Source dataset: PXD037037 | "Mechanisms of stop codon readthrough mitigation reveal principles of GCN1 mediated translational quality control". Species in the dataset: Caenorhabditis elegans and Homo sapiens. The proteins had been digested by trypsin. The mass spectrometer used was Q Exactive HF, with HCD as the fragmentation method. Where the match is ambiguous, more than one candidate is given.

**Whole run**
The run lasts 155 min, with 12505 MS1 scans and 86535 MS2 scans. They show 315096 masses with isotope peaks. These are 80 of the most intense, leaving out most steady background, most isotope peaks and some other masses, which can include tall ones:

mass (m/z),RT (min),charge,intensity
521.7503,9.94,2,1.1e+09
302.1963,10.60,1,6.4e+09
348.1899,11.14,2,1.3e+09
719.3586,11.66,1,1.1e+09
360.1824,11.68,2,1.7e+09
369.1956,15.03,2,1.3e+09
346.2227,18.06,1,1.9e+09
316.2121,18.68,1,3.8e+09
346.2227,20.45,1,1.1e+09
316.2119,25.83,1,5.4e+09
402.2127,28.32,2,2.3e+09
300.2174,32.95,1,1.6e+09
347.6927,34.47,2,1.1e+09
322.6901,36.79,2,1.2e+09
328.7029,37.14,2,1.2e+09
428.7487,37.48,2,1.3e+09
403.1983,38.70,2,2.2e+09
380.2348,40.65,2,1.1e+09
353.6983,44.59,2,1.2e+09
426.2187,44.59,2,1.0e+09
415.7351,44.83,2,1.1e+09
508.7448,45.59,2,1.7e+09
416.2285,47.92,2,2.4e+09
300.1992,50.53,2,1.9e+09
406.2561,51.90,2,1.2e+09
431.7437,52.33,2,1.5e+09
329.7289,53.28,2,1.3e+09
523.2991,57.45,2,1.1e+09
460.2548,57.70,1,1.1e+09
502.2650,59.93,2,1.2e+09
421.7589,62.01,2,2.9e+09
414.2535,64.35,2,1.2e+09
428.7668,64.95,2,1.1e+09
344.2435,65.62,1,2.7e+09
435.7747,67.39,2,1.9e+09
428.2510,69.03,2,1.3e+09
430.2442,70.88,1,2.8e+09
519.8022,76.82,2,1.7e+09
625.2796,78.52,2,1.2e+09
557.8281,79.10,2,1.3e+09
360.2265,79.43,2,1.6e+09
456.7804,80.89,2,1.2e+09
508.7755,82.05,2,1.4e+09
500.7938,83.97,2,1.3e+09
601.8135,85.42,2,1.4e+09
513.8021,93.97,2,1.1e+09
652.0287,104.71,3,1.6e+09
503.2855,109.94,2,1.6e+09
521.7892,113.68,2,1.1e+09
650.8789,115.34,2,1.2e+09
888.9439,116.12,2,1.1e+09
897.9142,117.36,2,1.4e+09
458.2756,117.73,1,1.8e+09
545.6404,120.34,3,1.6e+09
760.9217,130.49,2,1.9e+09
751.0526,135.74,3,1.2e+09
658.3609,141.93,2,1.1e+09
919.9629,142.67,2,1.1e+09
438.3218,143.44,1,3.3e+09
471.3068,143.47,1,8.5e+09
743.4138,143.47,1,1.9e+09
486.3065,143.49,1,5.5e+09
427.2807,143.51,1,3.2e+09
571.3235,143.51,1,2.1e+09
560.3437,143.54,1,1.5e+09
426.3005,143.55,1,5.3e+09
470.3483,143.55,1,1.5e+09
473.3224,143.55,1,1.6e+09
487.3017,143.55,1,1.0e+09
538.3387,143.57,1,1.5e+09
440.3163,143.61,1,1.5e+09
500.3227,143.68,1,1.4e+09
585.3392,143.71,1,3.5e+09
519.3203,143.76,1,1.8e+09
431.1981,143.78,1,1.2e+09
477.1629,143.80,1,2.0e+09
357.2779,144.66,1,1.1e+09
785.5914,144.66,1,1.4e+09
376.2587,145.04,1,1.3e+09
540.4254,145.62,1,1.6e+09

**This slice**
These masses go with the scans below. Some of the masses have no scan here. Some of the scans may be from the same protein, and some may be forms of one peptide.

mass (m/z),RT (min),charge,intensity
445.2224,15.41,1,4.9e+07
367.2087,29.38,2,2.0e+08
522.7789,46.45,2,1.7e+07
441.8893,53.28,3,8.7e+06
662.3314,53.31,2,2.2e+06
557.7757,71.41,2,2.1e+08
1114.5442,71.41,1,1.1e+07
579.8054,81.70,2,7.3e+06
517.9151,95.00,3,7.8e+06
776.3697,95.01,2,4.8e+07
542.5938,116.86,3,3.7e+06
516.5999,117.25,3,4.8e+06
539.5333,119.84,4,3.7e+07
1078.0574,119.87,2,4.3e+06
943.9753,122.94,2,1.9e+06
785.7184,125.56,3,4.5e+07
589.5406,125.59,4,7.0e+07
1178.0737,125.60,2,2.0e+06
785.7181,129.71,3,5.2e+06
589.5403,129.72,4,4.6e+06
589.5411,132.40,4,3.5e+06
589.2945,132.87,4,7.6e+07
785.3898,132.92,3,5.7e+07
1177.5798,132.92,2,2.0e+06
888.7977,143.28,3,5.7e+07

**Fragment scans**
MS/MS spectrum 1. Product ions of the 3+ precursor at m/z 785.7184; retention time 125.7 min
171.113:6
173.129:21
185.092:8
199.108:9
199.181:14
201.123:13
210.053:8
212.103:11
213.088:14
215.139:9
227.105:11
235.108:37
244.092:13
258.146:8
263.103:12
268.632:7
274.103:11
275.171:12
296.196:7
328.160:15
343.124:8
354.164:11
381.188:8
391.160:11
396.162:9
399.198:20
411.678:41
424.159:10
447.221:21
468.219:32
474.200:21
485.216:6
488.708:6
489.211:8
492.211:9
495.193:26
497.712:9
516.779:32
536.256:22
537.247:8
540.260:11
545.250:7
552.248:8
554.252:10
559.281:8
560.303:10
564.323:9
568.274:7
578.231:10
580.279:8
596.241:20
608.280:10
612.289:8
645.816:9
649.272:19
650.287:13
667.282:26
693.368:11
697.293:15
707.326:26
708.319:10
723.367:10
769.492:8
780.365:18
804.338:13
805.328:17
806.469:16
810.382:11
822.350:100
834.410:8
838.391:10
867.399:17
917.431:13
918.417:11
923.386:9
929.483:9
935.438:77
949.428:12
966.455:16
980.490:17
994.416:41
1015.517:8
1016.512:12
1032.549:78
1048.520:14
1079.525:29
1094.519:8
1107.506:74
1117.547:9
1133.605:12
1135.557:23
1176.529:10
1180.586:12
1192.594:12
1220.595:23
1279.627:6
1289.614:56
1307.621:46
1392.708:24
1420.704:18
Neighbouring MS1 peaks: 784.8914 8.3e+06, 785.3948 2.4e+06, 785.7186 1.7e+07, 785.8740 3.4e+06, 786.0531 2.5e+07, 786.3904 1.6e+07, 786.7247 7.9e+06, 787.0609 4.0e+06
Assigned peaks: 328.16 = y3 +TAH; 399.20 = y4 +A; 536.26 = y5 +H; 268.63 = y5^2; 707.33 = y7 +GN; 354.16 = y7^2; 822.35 = y8 +N[Deamidated]; 411.68 = y8^2; 935.44 = y9 +I; 468.22 = y9^2; 1048.52 = y10 +I; 1135.56 = y11 +S; 568.27 = y11^2; 274.10 = b3 +GDT; 923.39 = b9; 994.42 = b10 +A; 497.71 = b10^2; 1107.51 = b11 +L; 554.25 = b11^2; 1220.60 = b12 +L; 1307.62 = b13 +S; 1420.70 = b14 +I; 381.19 = y4-18; 804.34 = y8-18; 805.33 = y8-17; 917.43 = y9-18; 918.42 = y9-17; 1117.55 = y11-18; 559.28 = y11-18^2; 343.12 = b4-18; 396.16 = b8-17^2; 488.71 = b10-18^2; 545.25 = b11-18^2; 1289.61 = b13-18; 1192.59 = a12; 1279.63 = a13; 1392.71 = a14; 173.13 = LS-28 internal; 201.12 = LS internal; 235.11 = AY internal; 424.16 = N[Deamidated]GNH internal; 489.21 = b10-18^2+i
Ranked matches:
1. GDTSGAYRDALLSIIN[Deamidated]GNHATAH, almost certain

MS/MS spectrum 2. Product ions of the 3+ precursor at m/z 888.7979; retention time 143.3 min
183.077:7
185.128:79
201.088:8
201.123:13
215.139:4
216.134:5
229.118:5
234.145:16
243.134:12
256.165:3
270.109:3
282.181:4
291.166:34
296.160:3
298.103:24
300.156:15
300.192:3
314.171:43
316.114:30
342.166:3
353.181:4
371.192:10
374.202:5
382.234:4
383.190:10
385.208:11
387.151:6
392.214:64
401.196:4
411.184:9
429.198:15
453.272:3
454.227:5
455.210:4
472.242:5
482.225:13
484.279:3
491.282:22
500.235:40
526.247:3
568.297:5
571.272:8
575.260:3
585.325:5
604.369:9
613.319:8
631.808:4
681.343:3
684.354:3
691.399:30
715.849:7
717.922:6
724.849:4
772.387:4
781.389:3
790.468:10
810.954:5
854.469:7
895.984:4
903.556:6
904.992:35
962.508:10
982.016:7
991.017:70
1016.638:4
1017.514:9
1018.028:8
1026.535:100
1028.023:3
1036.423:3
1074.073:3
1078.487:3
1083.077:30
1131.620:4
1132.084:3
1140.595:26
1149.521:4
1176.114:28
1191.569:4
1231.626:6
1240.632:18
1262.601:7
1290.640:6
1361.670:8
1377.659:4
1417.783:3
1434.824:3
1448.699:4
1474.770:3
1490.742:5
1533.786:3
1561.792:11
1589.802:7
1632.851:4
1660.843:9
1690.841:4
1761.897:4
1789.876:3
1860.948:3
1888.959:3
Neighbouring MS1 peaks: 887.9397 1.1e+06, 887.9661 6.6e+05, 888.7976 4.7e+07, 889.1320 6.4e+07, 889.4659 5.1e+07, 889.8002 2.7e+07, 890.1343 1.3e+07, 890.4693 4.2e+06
Assigned peaks: 234.15 = y2 +SK; 291.17 = y3 +G; 392.21 = y4 +T; 491.28 = y5 +V; 604.37 = y6 +L; 691.40 = y7 +S; 790.47 = y8 +V; 903.56 = y9 +L; 1016.64 = y10 +L; 1434.82 = y13 +FRD; 717.92 = y13^2; 810.95 = y15^2 +GE; 854.47 = y16^2 +S; 904.99 = y17^2 +T; 962.51 = y18^2 +D; 991.02 = y19^2 +G; 1026.54 = y20^2 +A; 1083.08 = y21^2 +I; 1140.60 = y22^2 +D; 1176.11 = y23^2 +A; 1240.63 = y24^2 +E; 185.13 = b2 +AL; 314.17 = b3 +E; 385.21 = b4 +A; 500.24 = b5 +D; 613.32 = b6 +I; 684.35 = b7 +A; 216.13 = y2-18; 374.20 = y4-18; 895.98 = y17-18^2; 982.02 = y19-18^2; 1018.03 = y20-17^2; 1074.07 = y21-18^2; 1132.08 = y22-17^2; 1231.63 = y24-18^2; 296.16 = b3-18; 482.23 = b5-18; 472.24 = a5; 585.33 = a6; 183.08 = EA-18 internal; 201.09 = EA internal; 201.12 = SL internal; 215.14 = LE-28 internal; 229.12 = DI internal; 243.13 = LE internal; 282.18 = LVS-18 internal; 298.10 = EAD-18 internal; 300.16 = ADI internal; 300.19 = LVS internal; 316.11 = EAD internal; 371.19 = ADIA internal; 429.20 = LEAD internal
Ranked matches:
1. ALEADIAGDTSGEFRDLLVSLVTGSK, almost certain

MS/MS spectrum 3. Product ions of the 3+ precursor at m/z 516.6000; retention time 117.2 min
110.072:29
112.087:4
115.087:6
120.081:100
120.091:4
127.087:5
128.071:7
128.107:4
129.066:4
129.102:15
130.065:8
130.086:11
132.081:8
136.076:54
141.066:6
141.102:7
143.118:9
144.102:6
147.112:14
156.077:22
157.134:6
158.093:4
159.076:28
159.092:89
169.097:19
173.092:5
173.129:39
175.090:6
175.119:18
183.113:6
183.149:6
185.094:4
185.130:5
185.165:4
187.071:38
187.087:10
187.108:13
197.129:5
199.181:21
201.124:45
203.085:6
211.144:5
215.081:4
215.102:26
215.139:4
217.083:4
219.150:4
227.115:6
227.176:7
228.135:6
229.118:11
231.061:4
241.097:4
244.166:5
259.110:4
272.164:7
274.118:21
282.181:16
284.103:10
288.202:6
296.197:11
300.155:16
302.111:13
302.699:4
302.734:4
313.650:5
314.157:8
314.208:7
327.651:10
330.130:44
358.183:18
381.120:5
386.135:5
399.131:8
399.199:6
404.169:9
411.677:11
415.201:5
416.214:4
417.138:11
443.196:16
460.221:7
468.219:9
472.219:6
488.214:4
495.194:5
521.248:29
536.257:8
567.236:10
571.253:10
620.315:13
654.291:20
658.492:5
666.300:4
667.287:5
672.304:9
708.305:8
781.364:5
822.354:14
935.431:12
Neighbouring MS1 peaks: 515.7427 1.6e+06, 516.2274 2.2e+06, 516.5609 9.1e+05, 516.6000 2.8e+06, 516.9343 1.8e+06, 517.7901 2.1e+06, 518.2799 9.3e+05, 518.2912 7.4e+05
Compared with scan 1, this peptide measures about 807.36 Da lighter. Recurring here: that scan's y4, y5, y8, y8^2, y9 and y9^2. Moved by the same mass: that scan's b11 to 300.16 (b3 here).
Assigned peaks: 156.08 = y1 +H; 227.12 = y2 +A; 399.20 = y4 +AT; 536.26 = y5 +H; 708.31 = y7 +GN[Deamidated]; 822.35 = y8 +N; 411.68 = y8^2; 935.43 = y9 +I; 468.22 = y9^2; 187.07 = b2 +DA; 300.16 = b3 +L; 159.08 = a2; 110.07 = immonium H
Ranked matches:
1. DALLSIINGN[Deamidated]HATAH, more likely than not
2. DALLSIIN[Deamidated]GNHATAH, less likely
The fragments leave the site open.

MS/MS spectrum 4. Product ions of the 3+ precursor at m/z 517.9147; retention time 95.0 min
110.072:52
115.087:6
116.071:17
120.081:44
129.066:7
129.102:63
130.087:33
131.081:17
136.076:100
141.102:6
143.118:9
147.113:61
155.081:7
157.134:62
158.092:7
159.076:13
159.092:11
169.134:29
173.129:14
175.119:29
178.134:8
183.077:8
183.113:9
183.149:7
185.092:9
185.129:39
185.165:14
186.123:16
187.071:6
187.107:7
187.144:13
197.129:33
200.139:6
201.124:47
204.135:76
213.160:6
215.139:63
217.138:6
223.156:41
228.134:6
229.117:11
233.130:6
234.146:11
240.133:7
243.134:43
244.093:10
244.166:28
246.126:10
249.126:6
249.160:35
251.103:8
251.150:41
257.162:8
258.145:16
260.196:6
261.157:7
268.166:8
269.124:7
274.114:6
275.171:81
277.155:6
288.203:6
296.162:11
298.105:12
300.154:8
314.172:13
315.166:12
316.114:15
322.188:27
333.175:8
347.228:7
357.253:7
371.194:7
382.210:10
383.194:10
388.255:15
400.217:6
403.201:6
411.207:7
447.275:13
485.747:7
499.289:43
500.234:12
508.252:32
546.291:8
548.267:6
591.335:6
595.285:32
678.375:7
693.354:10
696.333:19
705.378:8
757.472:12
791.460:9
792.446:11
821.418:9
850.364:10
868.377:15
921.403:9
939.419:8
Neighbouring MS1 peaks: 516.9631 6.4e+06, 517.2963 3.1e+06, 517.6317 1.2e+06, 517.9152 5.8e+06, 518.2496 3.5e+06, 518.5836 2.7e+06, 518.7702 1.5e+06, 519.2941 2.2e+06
Compared with scan 2, this peptide measures about 1112.65 Da lighter. Recurring here: scan 2's b2, b3 and b5.
Assigned peaks: 175.12 = y1 +R; 322.19 = y2 +F; 508.25 = y4 +GE; 595.29 = y5 +S; 696.33 = y6 +T; 868.38 = y8 +GD; 939.42 = y9 +A; 185.13 = b2 +AL; 314.17 = b3 +E; 500.23 = b5 +AD; 158.09 = y1-17; 850.36 = y8-18; 921.40 = y9-18; 296.16 = b3-18; 157.13 = a2; 244.09 = AGD internal; 298.11 = EAD-18 internal; 300.15 = ADI internal; 316.11 = EAD internal; 371.19 = ADIA internal; 120.08 = immonium F
Ranked matches:
1. ALEADIAGDTSGEFR, almost certain

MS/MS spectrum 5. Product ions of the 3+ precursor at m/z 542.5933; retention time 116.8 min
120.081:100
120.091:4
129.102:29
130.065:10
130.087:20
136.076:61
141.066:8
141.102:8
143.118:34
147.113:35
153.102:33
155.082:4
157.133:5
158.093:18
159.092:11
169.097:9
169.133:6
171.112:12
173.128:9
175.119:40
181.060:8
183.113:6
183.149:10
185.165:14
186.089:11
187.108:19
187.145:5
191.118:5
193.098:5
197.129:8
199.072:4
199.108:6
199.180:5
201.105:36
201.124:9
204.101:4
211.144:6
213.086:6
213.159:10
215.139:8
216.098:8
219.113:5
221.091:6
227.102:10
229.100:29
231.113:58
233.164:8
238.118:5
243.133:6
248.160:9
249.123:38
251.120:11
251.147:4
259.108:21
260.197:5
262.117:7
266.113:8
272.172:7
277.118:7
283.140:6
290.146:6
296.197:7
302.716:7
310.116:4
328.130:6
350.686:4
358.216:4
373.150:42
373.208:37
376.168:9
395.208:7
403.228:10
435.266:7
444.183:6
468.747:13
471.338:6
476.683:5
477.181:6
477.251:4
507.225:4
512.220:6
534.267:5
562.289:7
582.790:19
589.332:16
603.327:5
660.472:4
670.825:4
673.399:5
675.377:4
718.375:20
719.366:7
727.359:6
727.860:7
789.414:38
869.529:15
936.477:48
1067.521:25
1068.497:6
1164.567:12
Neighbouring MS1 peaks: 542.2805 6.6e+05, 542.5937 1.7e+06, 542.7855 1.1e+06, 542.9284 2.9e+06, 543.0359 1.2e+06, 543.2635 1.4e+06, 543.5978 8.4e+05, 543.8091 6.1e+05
Assigned peaks: 175.12 = y1 +R; 290.15 = y2 +D; 403.23 = y3 +I; 589.33 = y4 +K[Carboxymethyl]; 718.38 = y5 +E; 789.41 = y6 +A; 395.21 = y6^2; 936.48 = y7 +F; 468.75 = y7^2; 1067.52 = y8 +M; 534.27 = y8^2; 1164.57 = y9 +P; 582.79 = y9^2; 277.12 = b2 +EF; 158.09 = y1-17; 350.69 = y5-18^2; 259.11 = b2-18; 373.15 = b3-18; 444.18 = b4-18; 249.12 = a2; 283.14 = NAP internal; 376.17 = PMF internal; 120.08 = immonium F
Ranked matches:
1. EFNAPMFAEK[Carboxymethyl]IDR, more likely than not

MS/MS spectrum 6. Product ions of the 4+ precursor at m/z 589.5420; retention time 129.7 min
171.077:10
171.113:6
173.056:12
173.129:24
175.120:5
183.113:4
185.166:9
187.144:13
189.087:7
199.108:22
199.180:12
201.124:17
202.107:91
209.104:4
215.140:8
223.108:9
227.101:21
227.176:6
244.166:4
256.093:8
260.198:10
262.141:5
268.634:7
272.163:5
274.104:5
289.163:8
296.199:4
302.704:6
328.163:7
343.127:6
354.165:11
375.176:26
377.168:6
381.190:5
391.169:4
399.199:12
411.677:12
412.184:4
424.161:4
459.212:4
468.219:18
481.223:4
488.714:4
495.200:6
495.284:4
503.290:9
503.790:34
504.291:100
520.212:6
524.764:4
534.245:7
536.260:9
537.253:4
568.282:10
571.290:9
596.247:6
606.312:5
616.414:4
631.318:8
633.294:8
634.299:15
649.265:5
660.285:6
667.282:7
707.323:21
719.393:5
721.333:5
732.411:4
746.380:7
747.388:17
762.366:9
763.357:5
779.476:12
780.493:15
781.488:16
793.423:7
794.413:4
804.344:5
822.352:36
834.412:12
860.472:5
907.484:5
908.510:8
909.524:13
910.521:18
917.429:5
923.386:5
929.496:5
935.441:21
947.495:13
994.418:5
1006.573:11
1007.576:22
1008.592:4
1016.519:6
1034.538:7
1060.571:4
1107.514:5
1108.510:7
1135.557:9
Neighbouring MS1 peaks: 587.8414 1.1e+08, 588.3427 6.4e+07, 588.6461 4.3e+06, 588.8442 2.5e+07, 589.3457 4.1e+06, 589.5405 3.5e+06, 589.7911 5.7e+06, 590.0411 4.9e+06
Same neutral mass as scan 1, in a different charge state, but 4 min later. Shared peaks include that scan's y7, y7^2, y8, y8^2, y9, y9^2, y11 and y11^2.
Assigned peaks: 328.16 = y3 +TAH; 399.20 = y4 +A; 536.26 = y5 +H; 268.63 = y5^2; 707.32 = y7 +GN; 354.17 = y7^2; 822.35 = y8 +N[Deamidated]; 411.68 = y8^2; 935.44 = y9 +I; 468.22 = y9^2; 524.76 = y10^2 +I; 1135.56 = y11 +S; 568.28 = y11^2; 173.06 = b2 +GD; 274.10 = b3 +T; 923.39 = b9; 994.42 = b10 +A; 1107.51 = b11 +L; 209.10 = y2-18; 381.19 = y4-18; 804.34 = y8-18; 917.43 = y9-18; 459.21 = y9-18^2; 256.09 = b3-18; 343.13 = b4-18; 488.71 = b10-18^2; 424.16 = N[Deamidated]GNH internal; 1108.51 = b11+i
Ranked matches:
1. GDTSGAYRDALLSIIN[Deamidated]GNHATAH, almost certain

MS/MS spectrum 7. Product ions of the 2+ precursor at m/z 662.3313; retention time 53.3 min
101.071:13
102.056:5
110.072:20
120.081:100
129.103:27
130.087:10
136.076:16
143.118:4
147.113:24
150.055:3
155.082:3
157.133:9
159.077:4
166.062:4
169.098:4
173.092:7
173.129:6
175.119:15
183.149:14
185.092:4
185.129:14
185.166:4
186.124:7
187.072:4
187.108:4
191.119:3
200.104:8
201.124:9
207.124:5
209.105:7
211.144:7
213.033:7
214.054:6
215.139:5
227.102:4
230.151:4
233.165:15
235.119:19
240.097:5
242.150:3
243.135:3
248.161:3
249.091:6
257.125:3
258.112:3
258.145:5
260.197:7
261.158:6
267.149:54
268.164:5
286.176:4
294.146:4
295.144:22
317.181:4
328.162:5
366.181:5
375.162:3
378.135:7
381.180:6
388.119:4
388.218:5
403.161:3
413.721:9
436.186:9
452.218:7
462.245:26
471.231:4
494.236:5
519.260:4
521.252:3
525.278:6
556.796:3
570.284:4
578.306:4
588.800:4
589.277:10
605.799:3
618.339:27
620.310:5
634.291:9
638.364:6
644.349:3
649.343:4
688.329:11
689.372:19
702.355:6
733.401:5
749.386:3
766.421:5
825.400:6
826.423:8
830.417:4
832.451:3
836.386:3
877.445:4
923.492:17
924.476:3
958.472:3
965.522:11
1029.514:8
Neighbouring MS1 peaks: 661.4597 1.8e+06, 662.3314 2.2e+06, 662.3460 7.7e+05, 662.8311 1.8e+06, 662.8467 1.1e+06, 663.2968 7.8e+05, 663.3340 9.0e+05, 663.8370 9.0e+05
Assigned peaks: 147.11 = y1 +K; 294.15 = y2 +M[Oxidation]; 381.18 = y3 +S; 452.22 = y4 +A; 589.28 = y5 +H; 702.36 = y6 +L; 830.42 = y7 +Q; 958.47 = y8 +Q; 1029.51 = y9 +A; 588.80 = y10^2 +F; 295.14 = b2 +FF; 366.18 = b3 +A; 494.24 = b4 +Q; 129.10 = y1-18; 130.09 = y1-17; 230.15 = y2-64; 317.18 = y3-64; 388.22 = y4-64; 525.28 = y5-64; 638.36 = y6-64; 766.42 = y7-64; 471.23 = y8-17^2; 965.52 = y9-64; 556.80 = y10-64^2; 267.15 = a2; 328.16 = AQQ internal; 101.07 = immonium Q; 110.07 = immonium H; 120.08 = immonium F
Ranked matches:
1. FFAQQLHASM[Oxidation]K, almost certain

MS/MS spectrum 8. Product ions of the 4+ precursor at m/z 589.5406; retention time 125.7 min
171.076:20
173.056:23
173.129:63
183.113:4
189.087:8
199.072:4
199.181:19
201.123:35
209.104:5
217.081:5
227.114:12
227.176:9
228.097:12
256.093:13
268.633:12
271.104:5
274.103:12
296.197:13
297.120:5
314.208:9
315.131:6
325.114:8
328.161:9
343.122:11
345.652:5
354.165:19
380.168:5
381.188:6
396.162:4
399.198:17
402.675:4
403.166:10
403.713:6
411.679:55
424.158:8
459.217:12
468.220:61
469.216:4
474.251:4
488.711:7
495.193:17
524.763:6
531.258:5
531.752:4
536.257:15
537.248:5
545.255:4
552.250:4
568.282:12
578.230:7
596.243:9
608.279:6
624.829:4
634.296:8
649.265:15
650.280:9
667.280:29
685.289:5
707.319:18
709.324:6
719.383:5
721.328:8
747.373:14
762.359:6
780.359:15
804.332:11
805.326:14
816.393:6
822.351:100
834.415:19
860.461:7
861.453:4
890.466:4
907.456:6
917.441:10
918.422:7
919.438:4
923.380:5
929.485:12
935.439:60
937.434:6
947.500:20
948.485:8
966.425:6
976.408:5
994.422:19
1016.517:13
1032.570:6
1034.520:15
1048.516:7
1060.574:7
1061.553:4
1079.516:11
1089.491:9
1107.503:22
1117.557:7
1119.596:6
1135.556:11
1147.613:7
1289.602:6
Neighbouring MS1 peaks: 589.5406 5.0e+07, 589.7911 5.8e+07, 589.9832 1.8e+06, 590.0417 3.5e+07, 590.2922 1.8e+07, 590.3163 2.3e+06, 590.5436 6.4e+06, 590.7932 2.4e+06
Same neutral mass as scan 1, in a different charge state and at about the same time. Recurring here: that scan's y7^2, y8, y8^2, y9, y9^2, y10, y11 and y11^2.
Assigned peaks: 227.11 = y2 +AH; 328.16 = y3 +T; 399.20 = y4 +A; 536.26 = y5 +H; 268.63 = y5^2; 707.32 = y7 +GN; 354.17 = y7^2; 822.35 = y8 +N[Deamidated]; 411.68 = y8^2; 935.44 = y9 +I; 468.22 = y9^2; 1048.52 = y10 +I; 524.76 = y10^2; 1135.56 = y11 +S; 568.28 = y11^2; 173.06 = b2 +GD; 274.10 = b3 +T; 923.38 = b9; 994.42 = b10 +A; 1107.50 = b11 +L; 209.10 = y2-18; 381.19 = y4-18; 345.65 = y7-17^2; 804.33 = y8-18; 805.33 = y8-17; 402.68 = y8-18^2; 403.17 = y8-17^2; 459.22 = y9-18^2; 256.09 = b3-18; 343.12 = b4-18; 976.41 = b10-18; 488.71 = b10-18^2; 1089.49 = b11-18; 545.26 = b11-18^2; 1289.60 = b13-18; 816.39 = b16-17^2; 966.43 = a10; 1079.52 = a11; 171.08 = TS-18 internal; 173.13 = LS-28 internal; 183.11 = LS-18 internal; 189.09 = TS internal; 199.07 = DT-18 internal; 199.18 = LL-28 internal; 201.12 = LS internal; 217.08 = DT internal; 227.18 = LL internal; 296.20 = LLS-18 internal; 314.21 = LLS internal; 380.17 = GNHA internal; 424.16 = N[Deamidated]GNH internal
Ranked matches:
1. GDTSGAYRDALLSIIN[Deamidated]GNHATAH, almost certain

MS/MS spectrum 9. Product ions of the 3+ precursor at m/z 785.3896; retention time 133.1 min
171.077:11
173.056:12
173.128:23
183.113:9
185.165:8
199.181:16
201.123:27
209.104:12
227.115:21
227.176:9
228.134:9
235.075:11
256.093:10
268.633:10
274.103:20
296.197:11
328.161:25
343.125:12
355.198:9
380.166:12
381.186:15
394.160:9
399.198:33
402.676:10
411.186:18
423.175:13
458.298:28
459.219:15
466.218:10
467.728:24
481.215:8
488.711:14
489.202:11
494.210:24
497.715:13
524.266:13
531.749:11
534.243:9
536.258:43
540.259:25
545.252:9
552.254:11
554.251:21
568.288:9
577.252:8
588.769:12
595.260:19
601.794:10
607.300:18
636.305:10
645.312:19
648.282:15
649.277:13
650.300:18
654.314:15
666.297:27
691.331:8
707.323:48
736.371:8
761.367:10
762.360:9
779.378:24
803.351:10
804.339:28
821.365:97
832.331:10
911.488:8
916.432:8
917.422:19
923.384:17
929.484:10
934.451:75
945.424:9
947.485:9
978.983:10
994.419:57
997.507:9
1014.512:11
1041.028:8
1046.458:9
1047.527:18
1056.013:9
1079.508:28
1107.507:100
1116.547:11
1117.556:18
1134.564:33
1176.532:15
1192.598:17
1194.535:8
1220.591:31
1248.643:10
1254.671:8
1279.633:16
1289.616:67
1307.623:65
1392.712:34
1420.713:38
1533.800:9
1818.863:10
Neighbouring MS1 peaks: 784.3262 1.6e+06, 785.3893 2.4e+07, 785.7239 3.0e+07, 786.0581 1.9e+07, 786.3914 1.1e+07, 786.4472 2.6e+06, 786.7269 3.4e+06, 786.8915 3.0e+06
Against scan 8, this peptide measures about 0.99 Da lighter. Recurring here: scan 8's b10, b11, y2, y3, y4, y5, y5^2 and y7. Shifted by that mass, divided by the ion's charge: scan 8's y8 to 821.37, y8^2 to 411.19, y9 to 934.45, y9^2 to 467.73, y10 to 1047.53.
Assigned peaks: 227.12 = y2 +AH; 328.16 = y3 +T; 399.20 = y4 +A; 536.26 = y5 +H; 268.63 = y5^2; 650.30 = y6 +N; 707.32 = y7 +G; 821.37 = y8 +N; 411.19 = y8^2; 934.45 = y9 +I; 467.73 = y9^2; 1047.53 = y10 +I; 524.27 = y10^2; 1134.56 = y11 +S; 997.51 = y19^2; 1041.03 = y20^2 +S; 173.06 = b2 +GD; 274.10 = b3 +T; 923.38 = b9; 994.42 = b10 +A; 497.72 = b10^2; 1107.51 = b11 +L; 554.25 = b11^2; 1220.59 = b12 +L; 1307.62 = b13 +S; 654.31 = b13^2; 1420.71 = b14 +I; 1533.80 = b15 +I; 209.10 = y2-18; 381.19 = y4-18; 803.35 = y8-18; 804.34 = y8-17; 402.68 = y8-17^2; 916.43 = y9-18; 917.42 = y9-17; 459.22 = y9-17^2; 1116.55 = y11-18; 256.09 = b3-18; 343.13 = b4-18; 488.71 = b10-18^2; 545.25 = b11-18^2; 601.79 = b12-18^2; 1289.62 = b13-18; 645.31 = b13-18^2; 1056.01 = b21-17^2; 1079.51 = a11; 1192.60 = a12; 1279.63 = a13; 1392.71 = a14; 779.38 = p-18^3; 173.13 = LS-28 internal; 183.11 = LS-18 internal; 199.18 = LL-28 internal; 201.12 = LS internal; 227.18 = LL internal; 228.13 = IN internal; 380.17 = GNHA internal; 423.18 = NGNH internal
Ranked matches:
1. GDTSGAYRDALLSIINGNHATAH, almost certain

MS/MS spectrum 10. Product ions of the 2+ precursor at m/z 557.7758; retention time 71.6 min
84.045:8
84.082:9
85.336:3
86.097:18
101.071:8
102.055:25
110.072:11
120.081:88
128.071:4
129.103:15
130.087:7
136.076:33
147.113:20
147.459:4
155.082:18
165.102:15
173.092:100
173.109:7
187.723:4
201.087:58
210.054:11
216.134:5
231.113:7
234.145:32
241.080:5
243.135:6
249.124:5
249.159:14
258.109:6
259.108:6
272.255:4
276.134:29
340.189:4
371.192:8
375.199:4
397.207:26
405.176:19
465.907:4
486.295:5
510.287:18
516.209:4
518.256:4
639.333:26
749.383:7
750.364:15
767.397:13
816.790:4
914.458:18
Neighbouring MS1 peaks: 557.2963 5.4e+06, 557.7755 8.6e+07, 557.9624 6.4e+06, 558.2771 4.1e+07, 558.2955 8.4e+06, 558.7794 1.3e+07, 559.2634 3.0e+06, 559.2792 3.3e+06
Assigned peaks: 147.11 = y1 +K; 234.15 = y2 +S; 397.21 = y3 +Y; 510.29 = y4 +L; 639.33 = y5 +E; 767.40 = y6 +Q; 914.46 = y7 +F; 201.09 = b2 +AE; 129.10 = y1-18; 130.09 = y1-17; 216.13 = y2-18; 749.38 = y6-18; 750.36 = y6-17; 375.20 = y6-18^2; 173.09 = a2; 243.14 = EL internal; 258.11 = QE internal; 276.13 = FQ internal; 371.19 = QEL internal; 405.18 = EFQ internal; 84.05 = immonium E-18; 84.08 = immonium K-17; 86.10 = immonium L/I; 101.07 = immonium Q; 102.06 = immonium E; 120.08 = immonium F; 136.08 = immonium Y
Ranked matches:
1. AEFQELYSK, almost certain

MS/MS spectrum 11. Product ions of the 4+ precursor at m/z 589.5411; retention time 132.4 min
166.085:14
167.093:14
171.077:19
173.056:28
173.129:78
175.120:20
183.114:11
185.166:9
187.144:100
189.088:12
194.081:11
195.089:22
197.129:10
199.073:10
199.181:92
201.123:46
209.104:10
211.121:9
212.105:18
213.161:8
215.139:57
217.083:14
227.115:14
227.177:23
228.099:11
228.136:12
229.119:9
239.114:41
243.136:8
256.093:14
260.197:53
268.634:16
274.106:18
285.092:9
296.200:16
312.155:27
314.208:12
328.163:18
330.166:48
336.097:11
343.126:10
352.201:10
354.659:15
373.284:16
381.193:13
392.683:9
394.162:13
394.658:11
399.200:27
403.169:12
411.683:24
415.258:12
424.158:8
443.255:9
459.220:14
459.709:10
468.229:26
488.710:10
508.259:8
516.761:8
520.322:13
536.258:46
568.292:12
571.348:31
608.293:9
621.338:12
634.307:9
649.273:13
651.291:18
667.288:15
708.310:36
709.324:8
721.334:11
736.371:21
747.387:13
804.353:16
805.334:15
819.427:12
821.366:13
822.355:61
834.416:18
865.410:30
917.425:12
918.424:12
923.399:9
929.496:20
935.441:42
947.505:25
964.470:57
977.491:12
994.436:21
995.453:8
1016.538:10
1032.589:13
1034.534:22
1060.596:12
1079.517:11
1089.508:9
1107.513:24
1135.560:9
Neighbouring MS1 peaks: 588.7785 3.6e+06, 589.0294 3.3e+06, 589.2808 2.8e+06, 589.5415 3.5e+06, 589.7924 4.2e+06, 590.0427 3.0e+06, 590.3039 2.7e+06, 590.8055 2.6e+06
Same neutral mass as scan 1, in a different charge state, but 7 min later. A modification may sit on another residue here, which would move the fragments between the two sites. The peaks in common include scan 1's y4, y5, y5^2, y8, y8^2, y9, y9^2 and y11.
Assigned peaks: 227.12 = y2 +AH; 328.16 = y3 +T; 399.20 = y4 +A; 536.26 = y5 +H; 268.63 = y5^2; 651.29 = y6 +N[Deamidated]; 708.31 = y7 +G; 354.66 = y7^2; 822.36 = y8 +N; 411.68 = y8^2; 935.44 = y9 +I; 468.23 = y9^2; 1135.56 = y11 +SI; 173.06 = b2 +GD; 274.11 = b3 +T; 923.40 = b9; 994.44 = b10 +A; 1107.51 = b11 +L; 209.10 = y2-18; 381.19 = y4-18; 804.35 = y8-18; 805.33 = y8-17; 403.17 = y8-17^2; 917.43 = y9-18; 918.42 = y9-17; 459.22 = y9-18^2; 459.71 = y9-17^2; 256.09 = b3-18; 343.13 = b4-18; 488.71 = b10-18^2; 1089.51 = b11-18; 1079.52 = a11; 296.20 = LLS-18 internal; 314.21 = LLS internal; 424.16 = NGN[Deamidated]H internal
Ranked matches:
1. GDTSGAYRDALLSIINGN[Deamidated]HATAH, almost certain

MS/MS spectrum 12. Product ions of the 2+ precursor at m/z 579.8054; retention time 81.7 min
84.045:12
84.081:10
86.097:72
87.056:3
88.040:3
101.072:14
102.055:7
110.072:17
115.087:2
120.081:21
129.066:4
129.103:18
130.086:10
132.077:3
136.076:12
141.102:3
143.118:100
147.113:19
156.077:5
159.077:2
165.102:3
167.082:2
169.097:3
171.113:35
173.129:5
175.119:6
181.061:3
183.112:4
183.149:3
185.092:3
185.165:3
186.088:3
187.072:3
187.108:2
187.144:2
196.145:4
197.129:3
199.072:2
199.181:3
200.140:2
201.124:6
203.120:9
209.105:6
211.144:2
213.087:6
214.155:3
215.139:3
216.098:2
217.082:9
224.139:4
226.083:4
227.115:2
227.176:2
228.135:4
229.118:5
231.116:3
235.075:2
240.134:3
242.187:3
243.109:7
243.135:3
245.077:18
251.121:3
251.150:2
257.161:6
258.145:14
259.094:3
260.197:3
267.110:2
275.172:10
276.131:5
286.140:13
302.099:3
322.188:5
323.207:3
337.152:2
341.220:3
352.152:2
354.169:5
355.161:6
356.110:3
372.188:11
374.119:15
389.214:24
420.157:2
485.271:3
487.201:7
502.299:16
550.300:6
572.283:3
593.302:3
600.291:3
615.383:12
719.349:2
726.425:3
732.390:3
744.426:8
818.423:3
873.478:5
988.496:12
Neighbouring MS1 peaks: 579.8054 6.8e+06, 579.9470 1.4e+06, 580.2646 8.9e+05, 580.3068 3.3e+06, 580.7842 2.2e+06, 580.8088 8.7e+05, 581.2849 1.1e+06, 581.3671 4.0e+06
Assigned peaks: 147.11 = y1 +K; 275.17 = y2 +Q; 389.21 = y3 +N; 502.30 = y4 +L; 615.38 = y5 +L; 744.43 = y6 +E; 988.50 = y8 +DE; 171.11 = b2 +GL; 286.14 = b3 +D; 129.10 = y1-18; 130.09 = y1-17; 257.16 = y2-18; 372.19 = y3-17; 485.27 = y4-17; 143.12 = a2; 258.15 = a3; 199.18 = LL-28 internal; 200.14 = LN-28 internal; 201.12 = LD-28 internal; 215.14 = EL-28 internal; 217.08 = DE-28 internal; 227.18 = LL internal; 228.14 = LN internal; 229.12 = LD internal; 243.11 = NQ internal; 243.14 = EL internal; 245.08 = DE internal; 259.09 = EE internal; 341.22 = LLN internal; 356.11 = DEE-18 internal; 374.12 = DEE internal; 487.20 = LDEE internal; 84.05 = immonium E-18; 84.08 = immonium K-17; 86.10 = immonium L/I; 87.06 = immonium N; 88.04 = immonium D; 101.07 = immonium Q; 102.06 = immonium E
Ranked matches:
1. GLDEELLNQK, almost certain

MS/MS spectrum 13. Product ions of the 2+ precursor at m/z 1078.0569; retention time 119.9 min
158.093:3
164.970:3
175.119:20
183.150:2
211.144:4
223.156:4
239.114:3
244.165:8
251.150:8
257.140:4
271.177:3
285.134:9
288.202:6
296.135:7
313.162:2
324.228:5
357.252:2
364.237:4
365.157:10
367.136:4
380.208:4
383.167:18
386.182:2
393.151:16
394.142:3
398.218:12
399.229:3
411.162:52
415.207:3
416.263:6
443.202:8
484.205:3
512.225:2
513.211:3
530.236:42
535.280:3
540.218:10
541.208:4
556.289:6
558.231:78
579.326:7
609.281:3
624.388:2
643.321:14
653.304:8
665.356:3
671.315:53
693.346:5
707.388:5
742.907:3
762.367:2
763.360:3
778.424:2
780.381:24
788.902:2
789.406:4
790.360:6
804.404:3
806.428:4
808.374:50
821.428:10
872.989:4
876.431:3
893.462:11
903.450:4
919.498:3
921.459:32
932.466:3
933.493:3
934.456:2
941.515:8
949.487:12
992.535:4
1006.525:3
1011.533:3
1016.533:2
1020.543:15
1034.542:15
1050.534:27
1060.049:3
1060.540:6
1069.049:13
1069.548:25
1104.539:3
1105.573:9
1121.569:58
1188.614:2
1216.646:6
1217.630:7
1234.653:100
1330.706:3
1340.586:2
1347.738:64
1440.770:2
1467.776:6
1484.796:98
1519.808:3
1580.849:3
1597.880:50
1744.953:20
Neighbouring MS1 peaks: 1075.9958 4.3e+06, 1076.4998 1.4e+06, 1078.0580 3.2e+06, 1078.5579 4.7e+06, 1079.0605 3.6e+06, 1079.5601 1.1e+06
Assigned peaks: 175.12 = y1 +R; 288.20 = y2 +L; 416.26 = y3 +Q; 579.33 = y4 +Y; 707.39 = y5 +Q; 821.43 = y6 +N; 949.49 = y7 +Q; 1050.53 = y8 +T; 1121.57 = y9 +A; 1234.65 = y10 +L; 1347.74 = y11 +I; 1484.80 = y12 +H; 742.91 = y12^2; 1597.88 = y13 +L; 1744.95 = y14 +F; 941.52 = y15^2 +H; 1020.54 = y17^2 +GT; 411.16 = b4; 558.23 = b5 +F; 671.32 = b6 +L; 808.37 = b7 +H; 921.46 = b8 +I; 1034.54 = b9 +L; 1105.57 = b10 +A; 788.90 = b14^2; 934.46 = b16^2 +YQ; 158.09 = y1-17; 271.18 = y2-17; 804.40 = y6-17; 932.47 = y7-17; 1104.54 = y9-17; 1216.65 = y10-18; 1217.63 = y10-17; 1330.71 = y11-17; 1467.78 = y12-17; 1580.85 = y13-17; 1011.53 = y17-18^2; 393.15 = b4-18; 540.22 = b5-18; 653.30 = b6-18; 790.36 = b7-18; 903.45 = b8-18; 1016.53 = b9-18; 1188.61 = b11-18; 780.38 = b14-17^2; 383.17 = a4; 530.24 = a5; 643.32 = a6; 893.46 = a8; 1069.05 = p-18^2; 1069.55 = p-17^2; 223.16 = LH-28 internal; 239.11 = TH internal; 251.15 = LH internal; 257.14 = HF-28 internal; 285.13 = HF internal; 296.14 = GTH internal; 364.24 = LHI internal; 386.18 = THF internal; 398.22 = HFL internal; 443.20 = GTHF internal; 535.28 = HFLH internal; 789.41 = b14^2+i
Ranked matches:
1. DGTHFLHILATQNQYQLR, almost certain

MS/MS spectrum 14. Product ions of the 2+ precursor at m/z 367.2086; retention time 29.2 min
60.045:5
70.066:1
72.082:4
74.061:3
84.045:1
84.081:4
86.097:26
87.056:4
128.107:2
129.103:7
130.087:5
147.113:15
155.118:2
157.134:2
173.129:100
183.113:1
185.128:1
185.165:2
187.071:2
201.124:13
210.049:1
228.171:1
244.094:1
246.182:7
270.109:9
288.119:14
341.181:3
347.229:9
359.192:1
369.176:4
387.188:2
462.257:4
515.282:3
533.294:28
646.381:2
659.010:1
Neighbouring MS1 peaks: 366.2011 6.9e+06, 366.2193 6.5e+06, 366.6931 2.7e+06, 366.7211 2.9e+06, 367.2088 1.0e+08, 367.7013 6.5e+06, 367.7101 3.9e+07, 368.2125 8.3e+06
Assigned peaks: 147.11 = y1 +K; 246.18 = y2 +V; 347.23 = y3 +T; 462.26 = y4 +D; 533.29 = y5 +A; 646.38 = y6 +L; 201.12 = b2 +SL; 387.19 = b4 +AD; 129.10 = y1-18; 130.09 = y1-17; 228.17 = y2-18; 515.28 = y5-18; 183.11 = b2-18; 369.18 = b4-18; 60.05 = a1; 173.13 = a2; 359.19 = a4; 157.13 = LA-28 internal; 185.13 = LA internal; 187.07 = AD internal; 270.11 = ADT-18 internal; 288.12 = ADT internal; 72.08 = immonium V; 74.06 = immonium T; 84.08 = immonium K-17; 86.10 = immonium L/I
Ranked matches:
1. SLADTVK, almost certain

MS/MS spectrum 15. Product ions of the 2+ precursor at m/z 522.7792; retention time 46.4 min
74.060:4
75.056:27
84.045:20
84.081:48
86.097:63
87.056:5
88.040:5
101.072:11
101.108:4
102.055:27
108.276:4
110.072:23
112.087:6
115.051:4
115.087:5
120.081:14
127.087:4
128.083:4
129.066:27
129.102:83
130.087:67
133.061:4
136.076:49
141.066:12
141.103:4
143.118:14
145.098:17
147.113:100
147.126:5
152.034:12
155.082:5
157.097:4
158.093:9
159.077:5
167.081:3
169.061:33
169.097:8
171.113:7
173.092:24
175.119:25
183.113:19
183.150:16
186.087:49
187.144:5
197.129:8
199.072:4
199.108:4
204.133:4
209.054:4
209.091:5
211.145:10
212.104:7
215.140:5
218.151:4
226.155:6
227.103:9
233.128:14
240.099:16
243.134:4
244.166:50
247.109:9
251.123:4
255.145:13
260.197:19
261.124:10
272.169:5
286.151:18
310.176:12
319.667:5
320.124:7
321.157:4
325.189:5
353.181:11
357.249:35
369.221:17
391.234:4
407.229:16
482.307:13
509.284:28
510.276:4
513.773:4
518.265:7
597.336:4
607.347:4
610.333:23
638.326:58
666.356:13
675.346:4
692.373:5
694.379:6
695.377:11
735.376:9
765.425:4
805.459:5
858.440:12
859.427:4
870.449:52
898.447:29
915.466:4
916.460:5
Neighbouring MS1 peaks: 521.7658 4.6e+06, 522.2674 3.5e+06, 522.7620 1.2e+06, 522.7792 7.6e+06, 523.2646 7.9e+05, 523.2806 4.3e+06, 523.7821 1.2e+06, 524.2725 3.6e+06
Assigned peaks: 147.11 = y1 +K; 310.18 = y2 +Y; 407.23 = y3 +P; 692.37 = y5 +RE; 805.46 = y6 +L; 240.10 = b2 +[Gln->pyro-Glu]-QQ; 353.18 = b3 +L; 509.28 = b4 +R; 255.15 = b4^2; 638.33 = b5 +E; 319.67 = b5^2; 735.38 = b6 +P; 898.45 = b7 +Y; 129.10 = y1-18; 130.09 = y1-17; 518.27 = y4-18; 675.35 = y5-17; 84.05 = a1; 212.10 = a2; 325.19 = a3; 610.33 = a5; 870.45 = a7; 513.77 = p-18^2; 84.08 = immonium K-17; 86.10 = immonium L/I; 101.07 = immonium Q; 101.11 = immonium K; 102.06 = immonium E; 112.09 = immonium R-17; 136.08 = immonium Y
Ranked matches:
1. [Gln->pyro-Glu]-QQLREPYK, almost certain

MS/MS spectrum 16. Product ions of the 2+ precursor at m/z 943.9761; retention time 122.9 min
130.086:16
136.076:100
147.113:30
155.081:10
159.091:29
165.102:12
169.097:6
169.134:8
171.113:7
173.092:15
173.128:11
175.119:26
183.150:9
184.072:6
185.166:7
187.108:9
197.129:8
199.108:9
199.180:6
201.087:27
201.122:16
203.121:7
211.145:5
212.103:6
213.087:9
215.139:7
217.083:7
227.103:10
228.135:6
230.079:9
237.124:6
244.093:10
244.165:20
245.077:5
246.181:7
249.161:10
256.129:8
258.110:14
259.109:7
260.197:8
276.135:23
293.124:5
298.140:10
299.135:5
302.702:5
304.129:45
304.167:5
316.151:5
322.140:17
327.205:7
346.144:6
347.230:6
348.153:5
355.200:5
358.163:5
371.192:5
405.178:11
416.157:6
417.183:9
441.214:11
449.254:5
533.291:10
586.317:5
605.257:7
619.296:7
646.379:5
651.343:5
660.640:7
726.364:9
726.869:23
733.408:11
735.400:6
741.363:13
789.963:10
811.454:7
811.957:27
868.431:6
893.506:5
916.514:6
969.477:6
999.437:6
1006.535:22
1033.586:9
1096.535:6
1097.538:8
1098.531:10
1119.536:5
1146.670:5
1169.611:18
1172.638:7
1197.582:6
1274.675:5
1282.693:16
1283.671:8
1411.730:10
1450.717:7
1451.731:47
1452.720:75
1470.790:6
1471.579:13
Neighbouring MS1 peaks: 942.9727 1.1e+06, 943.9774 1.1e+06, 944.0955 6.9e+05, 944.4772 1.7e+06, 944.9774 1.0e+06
Against scan 10, the neutral mass is about 772.40 Da heavier. The peaks in common include that scan's b2 and y1. Moved by the same mass: that scan's y2 to 1006.54 (y9 here), y3 to 1169.61 (y10 here), y4 to 1282.69 (y11 here), y5 to 1411.73 (y12 here).
Assigned peaks: 147.11 = y1 +K; 246.18 = y2 +V; 347.23 = y3 +T; 533.29 = y5 +AD; 646.38 = y6 +L; 733.41 = y7 +S; 1006.54 = y9 +SK[Carboxymethyl]; 1169.61 = y10 +Y; 1282.69 = y11 +L; 1411.73 = y12 +E; 201.09 = b2 +AE; 348.15 = b3 +F; 605.26 = b5 +QE; 130.09 = y1-17; 173.09 = a2; 298.14 = DTV-18 internal; 316.15 = DTV internal; 371.19 = QEL internal; 405.18 = EFQ internal; 136.08 = immonium Y
Ranked matches:
1. AEFQELYSK[Carboxymethyl]SLADTVK, more likely than not

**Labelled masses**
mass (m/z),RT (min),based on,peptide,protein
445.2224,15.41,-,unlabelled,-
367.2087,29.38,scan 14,SLADTVK,nex-1
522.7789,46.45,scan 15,[Gln->pyro-Glu]-QQLREPYK,nex-1
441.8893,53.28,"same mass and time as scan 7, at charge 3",FFAQQLHASM[Oxidation]K,nex-1
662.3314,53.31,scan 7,FFAQQLHASM[Oxidation]K,nex-1
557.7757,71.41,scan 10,AEFQELYSK,nex-1
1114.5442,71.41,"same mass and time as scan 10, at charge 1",AEFQELYSK,nex-1
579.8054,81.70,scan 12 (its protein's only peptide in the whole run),GLDEELLNQK,Methyltransferase-like protein 13 (Q9N470) (rests on one peptide)
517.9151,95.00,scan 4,ALEADIAGDTSGEFR,nex-1
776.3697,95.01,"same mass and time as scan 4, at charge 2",ALEADIAGDTSGEFR,nex-1
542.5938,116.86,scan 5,EFNAPMFAEK[Carboxymethyl]IDR (uncertain),"nex-1, if the peptide is right"
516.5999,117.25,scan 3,DALLSIINGN[Deamidated]HATAH (site uncertain),nex-1
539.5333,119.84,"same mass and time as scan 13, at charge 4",DGTHFLHILATQNQYQLR,nex-1
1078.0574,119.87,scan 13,DGTHFLHILATQNQYQLR,nex-1
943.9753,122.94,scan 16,AEFQELYSK[Carboxymethyl]SLADTVK (uncertain),"nex-1, if the peptide is right"
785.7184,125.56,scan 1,GDTSGAYRDALLSIIN[Deamidated]GNHATAH,nex-1
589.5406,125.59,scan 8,GDTSGAYRDALLSIIN[Deamidated]GNHATAH,nex-1
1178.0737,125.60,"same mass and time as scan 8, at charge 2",GDTSGAYRDALLSIIN[Deamidated]GNHATAH,nex-1
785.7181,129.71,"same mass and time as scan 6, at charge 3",GDTSGAYRDALLSIIN[Deamidated]GNHATAH,nex-1
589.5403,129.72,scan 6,GDTSGAYRDALLSIIN[Deamidated]GNHATAH,nex-1
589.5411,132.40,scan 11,GDTSGAYRDALLSIINGN[Deamidated]HATAH,nex-1
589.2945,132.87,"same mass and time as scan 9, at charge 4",GDTSGAYRDALLSIINGNHATAH,nex-1
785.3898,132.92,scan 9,GDTSGAYRDALLSIINGNHATAH,nex-1
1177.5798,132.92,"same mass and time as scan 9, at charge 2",GDTSGAYRDALLSIINGNHATAH,nex-1
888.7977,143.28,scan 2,ALEADIAGDTSGEFRDLLVSLVTGSK,nex-1

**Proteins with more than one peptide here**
- Scans 1, 2, 3, 4, 6, 7, 8, 9, 10, 11, 13, 14 and 15: 9 peptides of Annexin (nex-1, G5EEA8). These scans cover residues 48-55, 133-158, 188-205, 248-258 and 284-322 of its 322 residues. Scans 5 and 16 may belong here too.